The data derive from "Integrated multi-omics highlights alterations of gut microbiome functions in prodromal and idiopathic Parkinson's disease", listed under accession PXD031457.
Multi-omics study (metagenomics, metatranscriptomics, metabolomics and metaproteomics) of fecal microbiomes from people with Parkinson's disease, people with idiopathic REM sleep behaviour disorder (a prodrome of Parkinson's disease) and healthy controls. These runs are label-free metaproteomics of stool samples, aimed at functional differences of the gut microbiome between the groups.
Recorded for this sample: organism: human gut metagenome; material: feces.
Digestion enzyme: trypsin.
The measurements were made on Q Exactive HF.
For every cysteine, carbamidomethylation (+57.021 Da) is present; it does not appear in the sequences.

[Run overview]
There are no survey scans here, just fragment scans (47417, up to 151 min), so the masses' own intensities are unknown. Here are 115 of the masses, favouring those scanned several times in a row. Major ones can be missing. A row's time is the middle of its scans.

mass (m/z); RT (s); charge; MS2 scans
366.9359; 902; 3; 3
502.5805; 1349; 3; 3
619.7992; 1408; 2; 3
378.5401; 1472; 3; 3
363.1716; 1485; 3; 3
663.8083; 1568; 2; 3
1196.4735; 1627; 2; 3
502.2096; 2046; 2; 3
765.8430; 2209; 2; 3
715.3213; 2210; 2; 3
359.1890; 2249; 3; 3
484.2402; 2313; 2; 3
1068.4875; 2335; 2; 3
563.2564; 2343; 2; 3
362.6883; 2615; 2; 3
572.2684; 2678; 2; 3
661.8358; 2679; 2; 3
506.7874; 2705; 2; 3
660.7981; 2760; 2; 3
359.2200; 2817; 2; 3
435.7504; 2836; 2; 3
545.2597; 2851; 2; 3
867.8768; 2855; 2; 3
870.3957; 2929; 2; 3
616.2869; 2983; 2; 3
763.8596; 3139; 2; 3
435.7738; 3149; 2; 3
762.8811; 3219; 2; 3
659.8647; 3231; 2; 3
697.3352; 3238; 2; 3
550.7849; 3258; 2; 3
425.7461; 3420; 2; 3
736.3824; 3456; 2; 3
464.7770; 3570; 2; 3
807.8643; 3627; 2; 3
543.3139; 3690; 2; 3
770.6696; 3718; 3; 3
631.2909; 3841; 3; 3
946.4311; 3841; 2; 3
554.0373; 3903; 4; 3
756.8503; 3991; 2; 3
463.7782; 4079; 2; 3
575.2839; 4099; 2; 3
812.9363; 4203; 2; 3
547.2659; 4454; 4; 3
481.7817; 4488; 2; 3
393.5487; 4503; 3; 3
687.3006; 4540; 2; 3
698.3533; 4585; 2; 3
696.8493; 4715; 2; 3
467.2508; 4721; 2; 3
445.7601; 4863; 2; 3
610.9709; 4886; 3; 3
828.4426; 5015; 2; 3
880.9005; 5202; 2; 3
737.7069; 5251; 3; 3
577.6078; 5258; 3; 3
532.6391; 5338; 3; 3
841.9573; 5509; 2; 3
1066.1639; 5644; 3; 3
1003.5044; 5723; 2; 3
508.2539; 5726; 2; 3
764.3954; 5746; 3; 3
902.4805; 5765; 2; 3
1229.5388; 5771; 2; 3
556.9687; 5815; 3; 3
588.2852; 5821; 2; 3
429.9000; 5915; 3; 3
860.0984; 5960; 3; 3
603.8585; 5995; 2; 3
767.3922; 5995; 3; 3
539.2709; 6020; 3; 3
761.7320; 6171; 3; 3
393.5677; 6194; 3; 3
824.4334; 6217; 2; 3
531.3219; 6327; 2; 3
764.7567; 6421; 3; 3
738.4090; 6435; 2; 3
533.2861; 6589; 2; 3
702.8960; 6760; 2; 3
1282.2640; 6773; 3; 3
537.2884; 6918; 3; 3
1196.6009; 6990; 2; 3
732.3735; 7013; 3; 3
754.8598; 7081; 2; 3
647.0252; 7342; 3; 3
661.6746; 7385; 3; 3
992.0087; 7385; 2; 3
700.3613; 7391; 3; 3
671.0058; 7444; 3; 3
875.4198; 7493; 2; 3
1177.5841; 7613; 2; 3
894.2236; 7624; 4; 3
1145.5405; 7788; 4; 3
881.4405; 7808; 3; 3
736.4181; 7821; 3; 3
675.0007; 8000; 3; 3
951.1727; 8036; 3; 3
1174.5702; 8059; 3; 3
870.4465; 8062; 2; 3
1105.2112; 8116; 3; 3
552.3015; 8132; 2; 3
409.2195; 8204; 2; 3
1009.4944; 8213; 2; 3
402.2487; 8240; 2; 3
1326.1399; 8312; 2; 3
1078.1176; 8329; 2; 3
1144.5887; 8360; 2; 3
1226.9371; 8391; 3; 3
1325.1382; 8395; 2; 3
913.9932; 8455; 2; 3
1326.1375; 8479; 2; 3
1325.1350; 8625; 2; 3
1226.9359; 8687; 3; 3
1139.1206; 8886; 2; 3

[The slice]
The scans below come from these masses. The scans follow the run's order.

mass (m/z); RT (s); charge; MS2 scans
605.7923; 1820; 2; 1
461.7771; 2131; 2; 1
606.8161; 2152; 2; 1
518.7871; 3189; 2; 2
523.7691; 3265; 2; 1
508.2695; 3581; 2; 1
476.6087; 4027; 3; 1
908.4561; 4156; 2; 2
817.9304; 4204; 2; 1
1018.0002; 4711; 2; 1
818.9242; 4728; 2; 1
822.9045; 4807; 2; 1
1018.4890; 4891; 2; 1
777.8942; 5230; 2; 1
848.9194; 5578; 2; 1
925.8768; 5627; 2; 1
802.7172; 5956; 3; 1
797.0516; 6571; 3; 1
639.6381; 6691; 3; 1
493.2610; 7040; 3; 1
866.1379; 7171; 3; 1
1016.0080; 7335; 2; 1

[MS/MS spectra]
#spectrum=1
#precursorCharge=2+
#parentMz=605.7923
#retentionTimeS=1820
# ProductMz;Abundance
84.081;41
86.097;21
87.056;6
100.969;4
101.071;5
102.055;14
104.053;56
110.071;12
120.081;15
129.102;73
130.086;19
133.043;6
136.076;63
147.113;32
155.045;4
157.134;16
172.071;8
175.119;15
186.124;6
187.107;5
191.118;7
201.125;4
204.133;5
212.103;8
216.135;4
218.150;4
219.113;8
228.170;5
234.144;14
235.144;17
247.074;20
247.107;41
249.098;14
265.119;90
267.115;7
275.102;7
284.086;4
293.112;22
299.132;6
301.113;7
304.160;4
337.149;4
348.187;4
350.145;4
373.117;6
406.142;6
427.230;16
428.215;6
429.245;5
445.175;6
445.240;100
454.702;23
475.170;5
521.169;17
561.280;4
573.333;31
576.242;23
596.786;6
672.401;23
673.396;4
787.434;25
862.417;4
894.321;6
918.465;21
Ranked matches:
  EYMDVKPNSK 99%
Peak annotations: 445.24 y4, 265.12 a2, 129.10 y1-H2O, 136.08 Y immonium, 104.05 M immonium, 84.08 K-NH3 immonium, 147.11 y1, 573.33 y5, 787.43 y7, 672.40 y6, 293.11 b2, 918.47 y8, 247.07 MD internal, 130.09 y1-NH3, 521.17 b4-H2O, 427.23 y4-H2O, 234.14 y2, 102.06 a1, 212.10 PN internal, 275.10 b2-H2O, 428.22 y4-NH3, 87.06 N immonium, 406.14 b3-H2O, 596.79 p-H2O++, 299.13 PNS internal, 228.17 VK internal, 216.14 y2-H2O, 348.19 y3

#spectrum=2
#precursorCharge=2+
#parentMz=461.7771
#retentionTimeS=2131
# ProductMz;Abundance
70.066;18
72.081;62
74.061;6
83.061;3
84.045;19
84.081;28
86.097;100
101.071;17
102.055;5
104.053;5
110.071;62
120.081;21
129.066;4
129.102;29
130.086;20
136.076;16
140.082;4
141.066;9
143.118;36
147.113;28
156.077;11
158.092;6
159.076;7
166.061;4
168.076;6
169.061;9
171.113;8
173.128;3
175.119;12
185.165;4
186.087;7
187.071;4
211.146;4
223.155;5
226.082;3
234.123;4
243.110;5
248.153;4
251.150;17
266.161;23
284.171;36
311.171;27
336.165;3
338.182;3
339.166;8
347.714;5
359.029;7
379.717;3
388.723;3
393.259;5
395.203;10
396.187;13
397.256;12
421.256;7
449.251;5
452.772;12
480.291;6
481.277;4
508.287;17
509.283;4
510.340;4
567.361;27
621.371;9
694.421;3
Ranked matches:
  QGGIGIIHK 99%
Peak annotations: 86.10 L/I immonium, 110.07 H immonium, 284.17 y2, 143.12 GI-CO internal, 129.10 y1-H2O, 147.11 y1, 84.08 K-NH3 immonium, 567.36 y5, 266.16 y2-H2O, 130.09 y1-NH3, 84.05 Q-NH3 immonium, 101.07 a1, 251.15 IH internal, 508.29 b6-H2O, 396.19 b5-NH3, 452.77 p-H2O++, 397.26 y3, 395.20 b5-H2O, 621.37 b7-H2O, 169.06 b2-NH3, 171.11 GI internal, 339.17 b4-NH3, 421.26 GIIH internal, 186.09 b2, 168.08 b2-H2O, 158.09 a2, 243.11 b3, 223.16 IH-CO internal, 510.34 y4, 379.72 b8-H2O++, 338.18 b4-H2O, 226.08 b3-NH3, 388.72 b8++

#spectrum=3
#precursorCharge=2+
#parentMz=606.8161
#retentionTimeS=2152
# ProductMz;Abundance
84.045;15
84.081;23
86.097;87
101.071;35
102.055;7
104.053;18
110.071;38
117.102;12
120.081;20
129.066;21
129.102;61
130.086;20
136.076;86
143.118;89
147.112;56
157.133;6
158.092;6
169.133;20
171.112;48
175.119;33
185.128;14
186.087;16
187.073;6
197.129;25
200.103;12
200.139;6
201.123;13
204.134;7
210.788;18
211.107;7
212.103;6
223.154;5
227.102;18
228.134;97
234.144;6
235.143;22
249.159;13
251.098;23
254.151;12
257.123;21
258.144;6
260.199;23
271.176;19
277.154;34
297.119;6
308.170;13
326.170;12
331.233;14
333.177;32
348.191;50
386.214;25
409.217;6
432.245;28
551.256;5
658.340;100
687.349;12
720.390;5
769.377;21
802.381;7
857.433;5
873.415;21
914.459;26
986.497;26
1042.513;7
Ranked matches:
  GLGAGAQPEVGQ[Deamidated]K 98%
Peak annotations: 658.34 y6, 228.13 b3, 143.12 a2, 86.10 L/I immonium, 129.10 y1-H2O, 147.11 y1, 171.11 b2, 101.07 Q immonium, 333.18 y3, 432.25 y4, 914.46 y9, 84.08 K-NH3 immonium, 257.12 GAQ internal, 129.07 GA internal, 769.38 y7-NH3, 130.09 y1-NH3, 227.10 PE internal, 186.09 GAG internal, 84.05 E-H2O immonium, 200.10 AQ internal, 326.17 PEV internal, 1042.51 y11, 102.06 E immonium, 187.07 GQ[Deamidated] internal, 409.22 b6-H2O, 258.14 y2-H2O, 200.14 a3, 857.43 y8

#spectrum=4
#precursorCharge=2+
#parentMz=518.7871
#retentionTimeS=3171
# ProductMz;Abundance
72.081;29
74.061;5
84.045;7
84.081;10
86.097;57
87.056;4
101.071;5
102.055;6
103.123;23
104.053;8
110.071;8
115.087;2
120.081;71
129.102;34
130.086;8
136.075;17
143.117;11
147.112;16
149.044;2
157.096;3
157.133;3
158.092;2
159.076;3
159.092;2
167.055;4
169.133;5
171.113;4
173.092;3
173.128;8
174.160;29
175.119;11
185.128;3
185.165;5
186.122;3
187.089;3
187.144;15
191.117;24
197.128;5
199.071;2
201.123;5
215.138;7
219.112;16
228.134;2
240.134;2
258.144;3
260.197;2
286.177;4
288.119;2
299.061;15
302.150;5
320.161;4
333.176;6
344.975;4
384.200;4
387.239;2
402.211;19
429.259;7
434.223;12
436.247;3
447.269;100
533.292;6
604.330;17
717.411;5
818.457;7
Ranked matches:
  AFTLNETLK 80%
Peak annotations: 120.08 F immonium, 86.10 L/I immonium, 129.10 y1-H2O, 191.12 a2, 604.33 y5, 147.11 y1, 219.11 b2, 84.08 K-NH3 immonium, 130.09 y1-NH3, 84.05 E-H2O immonium, 818.46 y7, 102.06 E immonium, 717.41 y6, 302.15 b3-H2O, 74.06 T immonium, 87.06 N immonium, 320.16 b3, 260.20 y2

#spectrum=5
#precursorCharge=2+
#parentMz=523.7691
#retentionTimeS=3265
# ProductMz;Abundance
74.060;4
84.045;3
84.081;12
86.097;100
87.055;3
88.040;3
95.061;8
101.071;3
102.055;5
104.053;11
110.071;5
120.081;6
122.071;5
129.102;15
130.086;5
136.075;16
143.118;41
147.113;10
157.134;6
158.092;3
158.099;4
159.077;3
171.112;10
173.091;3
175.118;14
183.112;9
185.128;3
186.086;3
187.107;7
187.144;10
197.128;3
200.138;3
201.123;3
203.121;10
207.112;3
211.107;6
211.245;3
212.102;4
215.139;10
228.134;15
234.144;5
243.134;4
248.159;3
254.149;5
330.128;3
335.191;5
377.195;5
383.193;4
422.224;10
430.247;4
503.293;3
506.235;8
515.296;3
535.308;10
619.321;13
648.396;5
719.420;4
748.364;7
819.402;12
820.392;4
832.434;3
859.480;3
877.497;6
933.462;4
Ranked matches:
  LNAELEAMR 99%
Peak annotations: 86.10 L/I immonium, 228.13 b2, 175.12 y1, 619.32 y5, 819.40 y7, 104.05 M immonium, 506.24 y4, 748.36 y6, 211.11 b2-NH3, 377.20 y3, 102.06 E immonium, 84.05 E-H2O immonium, 200.14 a2, 87.06 N immonium, 158.09 y1-NH3

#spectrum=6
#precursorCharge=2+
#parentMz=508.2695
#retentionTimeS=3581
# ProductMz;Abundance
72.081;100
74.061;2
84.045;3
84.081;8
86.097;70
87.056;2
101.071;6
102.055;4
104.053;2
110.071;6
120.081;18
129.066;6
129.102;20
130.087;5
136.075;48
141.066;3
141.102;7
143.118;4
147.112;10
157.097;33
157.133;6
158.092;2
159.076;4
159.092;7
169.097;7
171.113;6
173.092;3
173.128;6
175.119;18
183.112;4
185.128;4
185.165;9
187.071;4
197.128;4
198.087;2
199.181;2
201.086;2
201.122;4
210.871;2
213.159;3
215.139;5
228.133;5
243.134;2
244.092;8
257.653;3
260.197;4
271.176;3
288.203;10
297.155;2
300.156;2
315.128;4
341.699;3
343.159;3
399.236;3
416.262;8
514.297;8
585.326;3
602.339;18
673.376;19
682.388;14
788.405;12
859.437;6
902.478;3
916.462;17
Ranked matches:
  VGADAWQLR 99%
Peak annotations: 72.08 V immonium, 86.10 L/I immonium, 157.10 b2, 129.10 a2, 673.38 y5, 602.34 y4, 175.12 y1, 916.46 y8, 788.41 y6, 288.20 y2, 416.26 y3, 244.09 GAD internal, 159.09 W immonium, 859.44 y7, 129.07 GA internal, 101.07 Q immonium, 228.13 b3, 187.07 AD internal, 315.13 GADA internal, 159.08 AD-CO internal, 343.16 b4, 84.05 Q-NH3 immonium, 399.24 y3-NH3, 271.18 y2-NH3, 158.09 y1-NH3

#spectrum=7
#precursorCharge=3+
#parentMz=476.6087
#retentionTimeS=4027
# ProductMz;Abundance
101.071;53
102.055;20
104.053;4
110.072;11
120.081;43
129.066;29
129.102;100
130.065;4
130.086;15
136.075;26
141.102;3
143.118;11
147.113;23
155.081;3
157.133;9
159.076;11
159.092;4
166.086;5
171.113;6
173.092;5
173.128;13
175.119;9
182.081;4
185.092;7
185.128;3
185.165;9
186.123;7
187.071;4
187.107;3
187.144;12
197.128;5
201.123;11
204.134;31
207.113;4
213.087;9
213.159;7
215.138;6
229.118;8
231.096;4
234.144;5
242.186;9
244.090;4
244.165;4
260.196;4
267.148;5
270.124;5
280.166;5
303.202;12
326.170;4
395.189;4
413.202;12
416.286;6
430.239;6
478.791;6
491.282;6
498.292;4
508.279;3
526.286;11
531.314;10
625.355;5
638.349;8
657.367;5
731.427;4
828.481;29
Ranked matches:
  GAETLKPSIDLVGK 99%
Peak annotations: 129.10 y1-H2O, 101.07 a2, 204.13 y2, 828.48 y8, 129.07 b2, 147.11 y1, 102.06 E immonium, 130.09 y1-NH3, 413.20 PSID internal, 303.20 y3, 526.29 PSIDL internal, 531.31 y5, 186.12 y2-H2O, 416.29 y4, 478.79 y9++, 625.36 PSIDLV internal, 731.43 y7, 187.11 y2-NH3

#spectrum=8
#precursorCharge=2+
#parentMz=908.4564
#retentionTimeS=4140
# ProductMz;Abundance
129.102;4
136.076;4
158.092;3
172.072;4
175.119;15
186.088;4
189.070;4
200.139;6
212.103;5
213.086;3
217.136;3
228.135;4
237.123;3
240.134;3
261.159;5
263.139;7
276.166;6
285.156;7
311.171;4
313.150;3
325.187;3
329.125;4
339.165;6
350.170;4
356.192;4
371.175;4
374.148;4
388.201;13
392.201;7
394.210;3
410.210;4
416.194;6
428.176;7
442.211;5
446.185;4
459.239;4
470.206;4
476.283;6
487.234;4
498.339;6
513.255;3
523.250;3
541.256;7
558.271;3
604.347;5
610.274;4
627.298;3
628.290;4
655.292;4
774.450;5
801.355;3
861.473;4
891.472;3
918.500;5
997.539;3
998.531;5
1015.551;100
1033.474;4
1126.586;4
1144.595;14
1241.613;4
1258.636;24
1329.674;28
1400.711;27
Ranked matches:
  MGNIAANEPGSGIQSITR 99%
Peak annotations: 1015.55 y10, 1329.67 y13, 1400.71 y14, 1258.64 y12, 175.12 y1, 1144.60 y11, 388.20 a4, 285.16 GNI internal, 276.17 y2, 416.19 b4, 200.14 NI-CO internal, 476.28 y4, 998.53 y10-NH3, 774.45 y7, 918.50 y9, 470.21 b5-NH3, 1126.59 y11-H2O, 186.09 AN internal, 1241.61 y12-NH3, 487.23 b5, 228.14 NI internal, 356.19 GNIA internal, 861.47 y8, 189.07 b2, 172.07 GN internal, 459.24 a5, 655.29 b7-NH3, 558.27 b6, 158.09 y1-NH3, 997.54 y10-H2O, 801.36 b8

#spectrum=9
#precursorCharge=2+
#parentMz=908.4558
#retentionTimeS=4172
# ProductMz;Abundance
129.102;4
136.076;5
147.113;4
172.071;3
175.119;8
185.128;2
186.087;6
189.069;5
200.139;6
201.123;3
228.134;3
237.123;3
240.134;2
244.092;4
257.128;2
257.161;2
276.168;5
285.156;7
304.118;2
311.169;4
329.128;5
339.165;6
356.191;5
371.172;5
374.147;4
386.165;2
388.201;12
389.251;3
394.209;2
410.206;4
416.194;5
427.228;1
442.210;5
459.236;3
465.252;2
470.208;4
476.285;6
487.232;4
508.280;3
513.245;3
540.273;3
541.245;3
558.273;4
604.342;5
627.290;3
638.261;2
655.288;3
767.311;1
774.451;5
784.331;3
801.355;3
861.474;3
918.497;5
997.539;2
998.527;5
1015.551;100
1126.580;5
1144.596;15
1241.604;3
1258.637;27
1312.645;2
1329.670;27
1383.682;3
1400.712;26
The same precursor as scan 8. Shared peaks include that scan's y7, y8, y9, y10, y11, y12, y13 and y14.
Ranked matches:
  MGNIAANEPGSGIQSITR 99%
Peak annotations: 1015.55 y10, 1258.64 y12, 1329.67 y13, 1400.71 y14, 1144.60 y11, 388.20 a4, 175.12 y1, 285.16 GNI internal, 200.14 NI-CO internal, 186.09 AN internal, 476.29 y4, 774.45 y7, 998.53 y10-NH3, 416.19 b4, 1126.58 y11-H2O, 918.50 y9, 189.07 b2, 604.34 y5, 356.19 GNIA internal, 276.17 y2, 244.09 NE internal, 470.21 b5-NH3, 487.23 b5, 558.27 b6, 861.47 y8, 228.13 NI internal, 541.25 b6-NH3, 201.12 SI internal, 459.24 a5, 801.36 b8, 784.33 b8-NH3, 1241.60 y12-NH3, 655.29 b7-NH3, 1383.68 y14-NH3, 508.28 y10++, 172.07 GN internal, 389.25 y3, 997.54 y10-H2O, 386.17 AANE internal, 185.13 IA internal, 1312.65 y13-NH3

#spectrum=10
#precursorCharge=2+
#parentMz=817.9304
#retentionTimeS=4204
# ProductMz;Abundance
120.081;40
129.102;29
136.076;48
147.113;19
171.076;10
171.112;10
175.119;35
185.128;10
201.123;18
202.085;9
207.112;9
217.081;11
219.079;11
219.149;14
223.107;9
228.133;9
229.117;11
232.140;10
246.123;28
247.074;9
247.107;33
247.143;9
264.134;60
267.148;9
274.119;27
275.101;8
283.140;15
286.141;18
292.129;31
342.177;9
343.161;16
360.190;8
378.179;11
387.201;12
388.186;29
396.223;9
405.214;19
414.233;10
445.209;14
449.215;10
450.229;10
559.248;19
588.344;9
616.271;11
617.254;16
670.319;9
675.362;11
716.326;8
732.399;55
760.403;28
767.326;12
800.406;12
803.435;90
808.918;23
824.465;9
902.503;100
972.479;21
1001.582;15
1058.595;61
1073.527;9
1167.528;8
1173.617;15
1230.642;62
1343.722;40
Ranked matches:
  QYLGDGVVAGSATIAGR 99%
Peak annotations: 902.50 y10, 803.44 y9, 1230.64 y14, 1058.60 y12, 264.13 a2, 732.40 y8, 136.08 Y immonium, 1343.72 y15, 175.12 y1, 292.13 b2, 388.19 b3-NH3, 274.12 b2-H2O, 808.92 p-H2O++, 559.25 b5-H2O, 405.21 b3, 286.14 LGD internal, 617.25 b6-NH3, 343.16 LGDG internal, 1173.62 y13, 1001.58 y11, 445.21 b4-NH3, 387.20 b3-H2O, 616.27 b6-H2O, 232.14 y2, 171.11 LG internal, 185.13 IA internal, 228.13 VAG internal, 588.34 y6, 716.33 b7-NH3, 275.10 b2-NH3

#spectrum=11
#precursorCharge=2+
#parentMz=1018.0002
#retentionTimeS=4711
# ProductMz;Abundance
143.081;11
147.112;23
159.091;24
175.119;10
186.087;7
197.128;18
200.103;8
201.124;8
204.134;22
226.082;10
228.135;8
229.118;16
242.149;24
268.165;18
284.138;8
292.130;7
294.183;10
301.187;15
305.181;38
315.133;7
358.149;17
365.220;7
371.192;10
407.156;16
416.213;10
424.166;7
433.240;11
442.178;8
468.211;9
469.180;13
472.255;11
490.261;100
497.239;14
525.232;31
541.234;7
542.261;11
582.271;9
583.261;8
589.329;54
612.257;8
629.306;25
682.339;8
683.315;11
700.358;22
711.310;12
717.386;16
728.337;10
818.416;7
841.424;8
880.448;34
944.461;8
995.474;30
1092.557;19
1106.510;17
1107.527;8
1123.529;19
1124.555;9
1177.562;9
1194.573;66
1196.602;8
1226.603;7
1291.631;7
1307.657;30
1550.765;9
Ranked matches:
  AAVENGWLAQDYQVGQTGK 99%
Peak annotations: 490.26 y5, 1194.57 y11, 589.33 y6, 305.18 y3, 880.45 y8, 525.23 b6-NH3, 1307.66 y12, 995.47 y9, 159.09 W immonium, 242.15 b3, 147.11 y1, 204.13 y2, 700.36 y7-NH3, 1123.53 y10, 1106.51 y10-NH3, 358.15 NGW internal, 717.39 y7, 407.16 QDY internal, 229.12 VE internal, 711.31 b7-NH3, 433.24 y4, 542.26 b6, 472.26 y5-H2O, 143.08 b2, 728.34 b7, 371.19 b4, 416.21 y4-NH3, 1550.77 y14, 468.21 b5-NH3, 201.12 VE-CO internal, 228.14 QV internal, 200.10 AQ internal, 841.42 b8, 292.13 YQ internal, 186.09 GQ internal

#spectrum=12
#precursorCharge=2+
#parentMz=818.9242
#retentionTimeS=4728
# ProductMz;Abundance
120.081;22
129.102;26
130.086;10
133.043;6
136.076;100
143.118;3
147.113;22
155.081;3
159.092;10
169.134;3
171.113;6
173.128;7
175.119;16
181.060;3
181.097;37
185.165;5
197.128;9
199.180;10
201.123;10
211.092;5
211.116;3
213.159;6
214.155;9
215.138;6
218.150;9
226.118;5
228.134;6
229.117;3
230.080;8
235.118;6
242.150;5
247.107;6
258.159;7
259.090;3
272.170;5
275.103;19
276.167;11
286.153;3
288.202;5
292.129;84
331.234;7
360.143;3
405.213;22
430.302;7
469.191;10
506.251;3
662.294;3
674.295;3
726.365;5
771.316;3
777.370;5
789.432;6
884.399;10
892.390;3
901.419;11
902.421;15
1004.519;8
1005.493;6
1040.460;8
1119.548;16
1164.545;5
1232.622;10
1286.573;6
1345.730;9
Ranked matches:
  YQLIDSQTEEVLAK 99%
Peak annotations: 136.08 Y immonium, 292.13 b2, 129.10 y1-H2O, 147.11 y1, 405.21 b3, 275.10 b2-NH3, 1119.55 y10, 130.09 y1-NH3, 1232.62 y11, 201.12 y2-NH3, 218.15 y2, 1345.73 y12, 214.16 QL-CO internal, 1004.52 y9, 331.23 y3, 430.30 y4, 213.16 VL internal, 789.43 y7, 185.17 VL-CO internal, 242.15 QL internal, 259.09 EE internal, 229.12 ID internal

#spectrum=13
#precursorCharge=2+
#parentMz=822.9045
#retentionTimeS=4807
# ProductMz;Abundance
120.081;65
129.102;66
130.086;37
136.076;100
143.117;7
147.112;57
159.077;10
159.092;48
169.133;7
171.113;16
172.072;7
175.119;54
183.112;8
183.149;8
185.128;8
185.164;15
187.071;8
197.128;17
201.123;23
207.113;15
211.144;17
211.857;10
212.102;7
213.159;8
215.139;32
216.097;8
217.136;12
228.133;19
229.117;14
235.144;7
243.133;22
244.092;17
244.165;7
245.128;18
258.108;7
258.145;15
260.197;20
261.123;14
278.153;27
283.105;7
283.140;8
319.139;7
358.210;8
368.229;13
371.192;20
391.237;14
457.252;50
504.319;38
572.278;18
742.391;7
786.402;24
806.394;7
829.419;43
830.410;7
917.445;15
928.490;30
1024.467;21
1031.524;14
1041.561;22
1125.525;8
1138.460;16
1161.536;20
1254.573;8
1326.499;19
Ranked matches:
  LEQLHNEFNELMK 99%
Peak annotations: 129.10 y1-H2O, 120.08 F immonium, 147.11 y1, 130.09 y1-NH3, 215.14 a2, 278.15 y2, 243.13 b2, 1024.47 y8, 371.19 b3, 1161.54 y9, 261.12 y2-NH3, 391.24 y3, 1125.53 b9, 1254.57 b10

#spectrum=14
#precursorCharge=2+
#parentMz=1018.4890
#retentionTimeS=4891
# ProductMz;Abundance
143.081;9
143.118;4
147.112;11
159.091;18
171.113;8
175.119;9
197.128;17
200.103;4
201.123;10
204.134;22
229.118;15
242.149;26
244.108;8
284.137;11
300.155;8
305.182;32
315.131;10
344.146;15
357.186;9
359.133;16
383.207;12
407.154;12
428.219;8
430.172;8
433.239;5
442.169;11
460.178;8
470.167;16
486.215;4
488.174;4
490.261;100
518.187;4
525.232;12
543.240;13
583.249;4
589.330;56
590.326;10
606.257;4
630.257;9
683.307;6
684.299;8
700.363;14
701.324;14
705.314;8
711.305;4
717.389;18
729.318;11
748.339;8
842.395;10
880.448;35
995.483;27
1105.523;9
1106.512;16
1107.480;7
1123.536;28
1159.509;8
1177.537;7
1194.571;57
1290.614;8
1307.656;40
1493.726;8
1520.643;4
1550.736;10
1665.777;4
Against scan 11, the neutral mass is about 0.98 Da heavier. Recurring here: that scan's y5, y6, y7, y8, y9, y10, y11 and y12. Shifted by that mass: scan 11's b6 to 543.24, b7 to 729.32, b8 to 842.40.
Ranked matches:
  AAVEN[Deamidated]GWLAQDYQVGQTGK 99%
Peak annotations: 490.26 y5, 1194.57 y11, 589.33 y6, 1307.66 y12, 880.45 y8, 305.18 y3, 1123.54 y10, 995.48 y9, 242.15 b3, 204.13 y2, 159.09 W immonium, 717.39 y7, 1106.51 y10-NH3, 359.13 N[Deamidated]GW internal, 229.12 VE internal, 344.15 VEN[Deamidated] internal, 701.32 a7, 700.36 y7-NH3, 543.24 b6, 525.23 b6-H2O, 407.15 QDY internal, 147.11 y1, 729.32 b7, 315.13 AQD internal, 842.40 b8, 201.12 VE-CO internal, 1105.52 y10-H2O, 143.08 b2, 1493.73 y13, 171.11 AV internal, 244.11 GW internal, 1290.61 y12-NH3, 300.16 AVE internal, 1177.54 y11-NH3, 433.24 y4, 711.31 b7-H2O, 1665.78 y15, 488.17 EN[Deamidated]GW internal, 200.10 AQ internal, 143.12 AV-CO internal, 486.22 b5

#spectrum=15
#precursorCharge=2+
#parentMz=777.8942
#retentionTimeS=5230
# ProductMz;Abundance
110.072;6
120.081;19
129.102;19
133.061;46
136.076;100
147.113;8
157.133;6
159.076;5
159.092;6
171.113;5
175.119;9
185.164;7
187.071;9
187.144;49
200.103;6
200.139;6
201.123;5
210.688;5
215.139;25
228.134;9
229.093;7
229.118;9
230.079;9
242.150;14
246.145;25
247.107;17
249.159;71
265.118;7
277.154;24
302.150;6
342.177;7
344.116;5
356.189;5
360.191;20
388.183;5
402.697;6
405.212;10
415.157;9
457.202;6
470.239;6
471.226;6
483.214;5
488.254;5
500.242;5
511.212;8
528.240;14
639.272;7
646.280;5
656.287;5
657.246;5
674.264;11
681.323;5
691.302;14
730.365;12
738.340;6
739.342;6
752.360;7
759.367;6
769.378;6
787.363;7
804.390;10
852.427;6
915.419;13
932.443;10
Ranked matches:
  YIADNNIQLYTIN 99%
Peak annotations: 136.08 Y immonium, 249.16 a2, 187.14 TI-CO internal, 133.06 y1, 215.14 TI internal, 246.15 y2, 277.15 b2, 247.11 YT-H2O internal, 691.30 b6, 242.15 IQ internal, 915.42 b8-NH3, 804.39 b7, 932.44 b8, 405.21 QLY internal, 230.08 DN internal, 229.12 y2-NH3, 415.16 ADNN internal, 187.07 AD internal, 228.13 y2-H2O, 787.36 b7-NH3, 265.12 YT internal, 229.09 NN internal, 342.18 NNI internal, 457.20 DNNI internal, 769.38 p-NH3++, 159.08 AD-CO internal

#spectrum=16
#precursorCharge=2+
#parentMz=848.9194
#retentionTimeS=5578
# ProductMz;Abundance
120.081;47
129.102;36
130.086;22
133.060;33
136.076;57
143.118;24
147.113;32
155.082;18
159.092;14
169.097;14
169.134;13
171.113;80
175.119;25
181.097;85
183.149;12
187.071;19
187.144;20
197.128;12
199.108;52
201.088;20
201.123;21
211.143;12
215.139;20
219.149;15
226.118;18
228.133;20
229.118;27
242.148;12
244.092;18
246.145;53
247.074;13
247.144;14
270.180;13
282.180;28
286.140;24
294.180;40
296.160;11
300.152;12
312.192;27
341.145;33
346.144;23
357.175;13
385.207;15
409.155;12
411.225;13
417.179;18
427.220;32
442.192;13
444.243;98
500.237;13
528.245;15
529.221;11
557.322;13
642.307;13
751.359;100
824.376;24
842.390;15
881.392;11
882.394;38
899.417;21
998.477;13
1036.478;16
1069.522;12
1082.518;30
Ranked matches:
  VAVDMVSLMPQDTYK 99%
Peak annotations: 751.36 y6, 171.11 b2, 136.08 Y immonium, 882.39 y7, 129.10 y1-H2O, 341.15 PQD internal, 147.11 y1, 1082.52 y9, 143.12 a2, 286.14 AVD internal, 346.14 VDM internal, 130.09 y1-NH3, 417.18 AVDM internal, 385.21 b4, 442.19 PQDT internal, 411.23 y3, 270.18 b3

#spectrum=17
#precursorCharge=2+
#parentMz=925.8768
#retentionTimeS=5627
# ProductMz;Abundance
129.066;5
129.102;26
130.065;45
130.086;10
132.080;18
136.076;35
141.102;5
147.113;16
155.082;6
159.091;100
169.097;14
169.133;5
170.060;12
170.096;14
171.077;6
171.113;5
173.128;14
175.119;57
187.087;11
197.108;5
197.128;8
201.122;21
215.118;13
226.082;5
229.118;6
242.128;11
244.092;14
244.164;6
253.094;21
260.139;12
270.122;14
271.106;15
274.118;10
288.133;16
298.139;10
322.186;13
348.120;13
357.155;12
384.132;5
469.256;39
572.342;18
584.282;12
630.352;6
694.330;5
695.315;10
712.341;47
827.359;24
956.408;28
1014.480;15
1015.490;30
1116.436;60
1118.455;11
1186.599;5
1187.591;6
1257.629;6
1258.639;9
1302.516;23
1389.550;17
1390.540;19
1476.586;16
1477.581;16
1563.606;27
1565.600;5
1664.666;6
Ranked matches:
  WTSSSWCEDQDFFR 99%
Peak annotations: 159.09 W immonium, 1116.44 y8, 175.12 y1, 712.34 y5, 469.26 y3, 956.41 y7, 1563.61 y12, 827.36 y6, 1302.52 y9, 1389.55 y10, 1477.58 y11 13C, 288.13 b2, 1476.59 y11, 244.09 DQ internal, 270.12 b2-H2O, 322.19 y2, 357.16 b3-H2O, 584.28 y4, 260.14 a2, 695.32 y5-NH3, 274.12 SW internal, 1664.67 y13, 694.33 y5-H2O

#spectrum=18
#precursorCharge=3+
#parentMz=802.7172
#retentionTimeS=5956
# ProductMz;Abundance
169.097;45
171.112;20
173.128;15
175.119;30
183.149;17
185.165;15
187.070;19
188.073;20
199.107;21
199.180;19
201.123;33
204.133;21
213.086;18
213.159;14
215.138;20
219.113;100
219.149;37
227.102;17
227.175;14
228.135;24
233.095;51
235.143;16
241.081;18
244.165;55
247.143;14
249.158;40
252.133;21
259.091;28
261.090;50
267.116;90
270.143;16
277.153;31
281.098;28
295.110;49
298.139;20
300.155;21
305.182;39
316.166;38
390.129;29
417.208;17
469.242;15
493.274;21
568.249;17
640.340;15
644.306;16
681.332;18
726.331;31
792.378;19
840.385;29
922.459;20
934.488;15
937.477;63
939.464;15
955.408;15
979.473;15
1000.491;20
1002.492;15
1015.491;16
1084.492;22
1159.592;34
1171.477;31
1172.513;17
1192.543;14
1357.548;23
Ranked matches:
  YMTPAFVTM[Oxidation]TSPCHFTLVTGK at M+1 40%
Peak annotations: 267.12 a2, 295.11 b2, 305.18 y3, 1159.59 y10, 204.13 y2, 792.38 b7-H2O

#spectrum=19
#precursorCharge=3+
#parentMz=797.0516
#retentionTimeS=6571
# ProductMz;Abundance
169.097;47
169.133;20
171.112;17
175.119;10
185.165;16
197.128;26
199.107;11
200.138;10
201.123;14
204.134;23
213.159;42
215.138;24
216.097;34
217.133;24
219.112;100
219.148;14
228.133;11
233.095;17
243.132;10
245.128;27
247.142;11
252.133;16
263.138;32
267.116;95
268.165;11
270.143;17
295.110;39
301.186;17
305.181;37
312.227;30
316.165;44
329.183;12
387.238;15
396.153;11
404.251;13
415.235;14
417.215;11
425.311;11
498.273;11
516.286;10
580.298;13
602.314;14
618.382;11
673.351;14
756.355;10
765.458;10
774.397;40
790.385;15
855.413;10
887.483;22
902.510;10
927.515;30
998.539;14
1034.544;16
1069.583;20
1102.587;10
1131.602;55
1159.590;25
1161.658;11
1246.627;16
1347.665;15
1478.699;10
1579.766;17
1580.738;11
Ranked matches:
  YMTPAFVTMTSPCHFTLVTGK 99%
Peak annotations: 267.12 a2, 316.17 PAF internal, 295.11 b2, 305.18 y3, 1159.59 y10, 204.13 y2, 1579.77 y14, 270.14 TPA internal, 301.19 y6-NH3++, 1246.63 y11, 252.13 TPA-H2O internal, 790.39 y14++, 1347.67 y12, 415.24 PAFV internal, 580.30 y10++, 404.25 y4, 618.38 y6, 417.22 TPAF internal, 396.15 b3, 765.46 y7, 902.51 y8, 1478.70 y13
Likely interfering peptide: VLVLVAAPEGIAALEK [z=2] - 213.16 b2, 312.23 b3, 425.31 b4, 927.52 y9, 1069.58 y11

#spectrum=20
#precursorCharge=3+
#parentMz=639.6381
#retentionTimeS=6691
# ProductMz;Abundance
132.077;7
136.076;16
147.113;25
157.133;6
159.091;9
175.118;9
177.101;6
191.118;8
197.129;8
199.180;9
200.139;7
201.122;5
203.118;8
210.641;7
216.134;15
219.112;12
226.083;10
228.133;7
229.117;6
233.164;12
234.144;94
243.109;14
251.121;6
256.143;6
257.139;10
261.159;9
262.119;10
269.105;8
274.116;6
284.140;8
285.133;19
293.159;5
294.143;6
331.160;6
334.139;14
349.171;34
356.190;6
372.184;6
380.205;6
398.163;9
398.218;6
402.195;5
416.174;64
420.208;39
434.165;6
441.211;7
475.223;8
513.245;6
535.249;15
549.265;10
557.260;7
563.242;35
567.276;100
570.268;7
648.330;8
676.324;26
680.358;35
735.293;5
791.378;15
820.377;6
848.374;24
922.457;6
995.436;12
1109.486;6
Ranked matches:
  FMHFIN[Deamidated]GFNQIFADSK 75%
  FMHFIN[Deamidated]GFNQLFADSK 25%
Peak annotations, taking the likeliest candidate: 567.28 y5, 234.14 y2, 416.17 b3, 420.21 y4, 680.36 y6, 563.24 b4, 349.17 y3, 676.32 b5, 147.11 y1, 848.37 b7, 285.13 HF internal, 216.13 y2-H2O, 535.25 a4, 243.11 NQ internal, 334.14 FAD internal, 233.16 FI-CO internal, 219.11 FA internal, 995.44 b8, 257.14 HF-CO internal, 549.27 y5-H2O, 262.12 FN internal, 398.16 b3-H2O, 261.16 FI internal, 648.33 a5, 191.12 FA-CO internal, 269.11 MH internal, 284.14 y5++, 434.17 N[Deamidated]GFN internal, 331.16 y3-H2O, 398.22 HFI internal, 820.38 a7, 251.12 a2, 229.12 IN[Deamidated] internal, 922.46 y8, 1109.49 b9, 356.19 NQI internal, 513.25 HFIN[Deamidated] internal, 201.12 IN[Deamidated]-CO internal, 402.20 y4-H2O

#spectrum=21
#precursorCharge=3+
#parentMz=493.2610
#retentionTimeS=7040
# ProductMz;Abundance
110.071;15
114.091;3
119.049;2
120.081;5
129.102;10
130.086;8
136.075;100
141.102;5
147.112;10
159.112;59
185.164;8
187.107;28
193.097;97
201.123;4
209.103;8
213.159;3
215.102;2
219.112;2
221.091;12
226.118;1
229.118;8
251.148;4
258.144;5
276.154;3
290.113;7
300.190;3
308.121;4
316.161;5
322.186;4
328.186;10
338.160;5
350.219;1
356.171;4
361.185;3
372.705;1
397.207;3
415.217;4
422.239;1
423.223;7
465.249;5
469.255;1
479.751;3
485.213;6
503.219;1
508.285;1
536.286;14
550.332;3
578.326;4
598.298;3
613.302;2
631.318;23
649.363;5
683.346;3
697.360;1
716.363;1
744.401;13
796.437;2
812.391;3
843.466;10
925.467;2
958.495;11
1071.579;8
Ranked matches:
  GYSVLDVIHAFEK 99%
Peak annotations: 136.08 Y immonium, 193.10 a2, 159.11 SV-CO internal, 187.11 SV internal, 631.32 y5, 110.07 H immonium, 744.40 y6, 221.09 b2, 958.50 y8, 147.11 y1, 129.10 y1-H2O, 843.47 y7, 328.19 VLD internal, 130.09 y1-NH3, 1071.58 y9, 185.16 VL-CO internal, 229.12 LD internal, 209.10 HA internal, 423.22 y3, 290.11 b3-H2O, 485.21 HAFE internal, 120.08 F immonium, 258.14 y2-H2O, 316.16 y5++, 251.15 IH internal, 308.12 b3, 415.22 SVLD internal, 201.12 LD-CO internal, 322.19 IHA internal, 356.17 HAF internal, 276.15 y2, 479.75 y8++, 213.16 VL internal, 300.19 SVL internal, 215.10 DV internal, 219.11 AF internal, 613.30 y5-H2O, 350.22 VIH internal, 469.26 IHAF internal, 372.71 y6++, 422.24 y7++, 716.36 b7-H2O

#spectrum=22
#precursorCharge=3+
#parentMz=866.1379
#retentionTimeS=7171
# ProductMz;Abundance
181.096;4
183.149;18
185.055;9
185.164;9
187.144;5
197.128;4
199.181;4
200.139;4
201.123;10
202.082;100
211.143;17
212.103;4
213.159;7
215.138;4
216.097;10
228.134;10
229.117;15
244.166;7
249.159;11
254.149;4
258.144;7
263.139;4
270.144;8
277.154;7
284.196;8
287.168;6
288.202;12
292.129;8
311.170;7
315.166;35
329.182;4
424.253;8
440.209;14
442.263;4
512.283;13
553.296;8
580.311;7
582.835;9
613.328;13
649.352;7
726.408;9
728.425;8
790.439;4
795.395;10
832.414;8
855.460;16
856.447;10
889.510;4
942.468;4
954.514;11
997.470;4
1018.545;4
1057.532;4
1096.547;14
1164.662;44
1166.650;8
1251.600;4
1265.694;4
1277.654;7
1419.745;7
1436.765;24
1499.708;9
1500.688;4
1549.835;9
Ranked matches:
  SNIYQGTLGLIGNTPLVELTHVEK 90%
Peak annotations: 202.08 b2, 1164.66 y10, 315.17 b3, 1436.77 y13, 183.15 PL-CO internal, 211.14 PL internal, 855.46 y7, 229.12 VE internal, 512.28 y4, 613.33 y5, 954.51 y8, 249.16 IY-CO internal, 228.13 NI internal, 201.12 VE-CO internal, 216.10 NT internal, 1549.84 y14, 185.06 b2-NH3, 185.16 LV-CO internal, 582.84 y10++, 726.41 y6, 284.20 LGL internal, 292.13 YQ internal, 277.15 IY internal, 258.14 y2-H2O, 213.16 LV internal, 1419.75 y13-NH3, 287.17 a3, 187.14 TL-CO internal, 200.14 NI-CO internal, 329.18 GTLG internal, 1265.69 y11, 215.14 TL internal, 197.13 TL-H2O internal

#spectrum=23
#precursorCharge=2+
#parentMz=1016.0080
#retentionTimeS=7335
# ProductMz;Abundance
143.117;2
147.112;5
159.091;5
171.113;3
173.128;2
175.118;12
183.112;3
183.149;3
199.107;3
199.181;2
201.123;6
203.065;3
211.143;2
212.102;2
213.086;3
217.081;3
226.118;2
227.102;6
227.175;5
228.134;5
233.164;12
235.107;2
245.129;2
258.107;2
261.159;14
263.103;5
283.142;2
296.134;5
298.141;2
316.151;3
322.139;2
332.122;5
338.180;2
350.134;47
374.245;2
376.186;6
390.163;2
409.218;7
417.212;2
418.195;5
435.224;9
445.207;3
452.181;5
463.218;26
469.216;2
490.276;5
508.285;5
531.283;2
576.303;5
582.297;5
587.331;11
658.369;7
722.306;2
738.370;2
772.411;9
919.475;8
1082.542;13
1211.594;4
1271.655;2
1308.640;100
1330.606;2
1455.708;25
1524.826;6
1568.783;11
Ranked matches:
  SDFILFPEYFNAPLMAR 99%
Peak annotations: 1308.64 y11, 350.13 b3, 463.22 b4, 1455.71 y12, 261.16 FI internal, 1082.54 y9, 175.12 y1, 233.16 FI-CO internal, 1568.78 y13, 587.33 y5, 772.41 y7, 435.22 a4, 919.48 y8, 658.37 y6, 227.10 PE internal, 376.19 DFI internal, 263.10 DF internal, 490.28 y4, 576.30 b5, 332.12 b3-H2O, 227.18 IL internal, 1211.59 y10, 445.21 b4-H2O, 183.15 PL-CO internal, 203.07 b2, 199.11 PE-CO internal, 211.14 PL internal, 235.11 DF-CO internal, 199.18 IL-CO internal, 322.14 a3, 390.16 PEY internal, 283.14 NAP internal, 245.13 FP internal, 374.25 FIL internal

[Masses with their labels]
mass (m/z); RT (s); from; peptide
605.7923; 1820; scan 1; EYMDVKPNSK
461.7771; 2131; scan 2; QGGIGIIHK
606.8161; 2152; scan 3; GLGAGAQPEVGQ[Deamidated]K
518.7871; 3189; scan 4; AFTLNETLK (uncertain)
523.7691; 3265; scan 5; LNAELEAMR
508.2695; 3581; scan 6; VGADAWQLR
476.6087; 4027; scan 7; GAETLKPSIDLVGK
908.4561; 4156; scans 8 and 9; MGNIAANEPGSGIQSITR
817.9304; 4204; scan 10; QYLGDGVVAGSATIAGR
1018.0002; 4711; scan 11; AAVENGWLAQDYQVGQTGK
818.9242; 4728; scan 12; YQLIDSQTEEVLAK
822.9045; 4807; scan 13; LEQLHNEFNELMK
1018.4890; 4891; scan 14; AAVEN[Deamidated]GWLAQDYQVGQTGK
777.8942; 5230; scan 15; YIADNNIQLYTIN
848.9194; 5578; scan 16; VAVDMVSLMPQDTYK
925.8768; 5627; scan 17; WTSSSWCEDQDFFR
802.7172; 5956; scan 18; YMTPAFVTM[Oxidation]TSPCHFTLVTGK at M+1 (only a guess)
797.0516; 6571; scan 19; YMTPAFVTMTSPCHFTLVTGK
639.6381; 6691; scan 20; FMHFIN[Deamidated]GFNQIFADSK (I or L uncertain)
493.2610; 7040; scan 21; GYSVLDVIHAFEK
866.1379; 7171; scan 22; SNIYQGTLGLIGNTPLVELTHVEK
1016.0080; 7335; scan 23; SDFILFPEYFNAPLMAR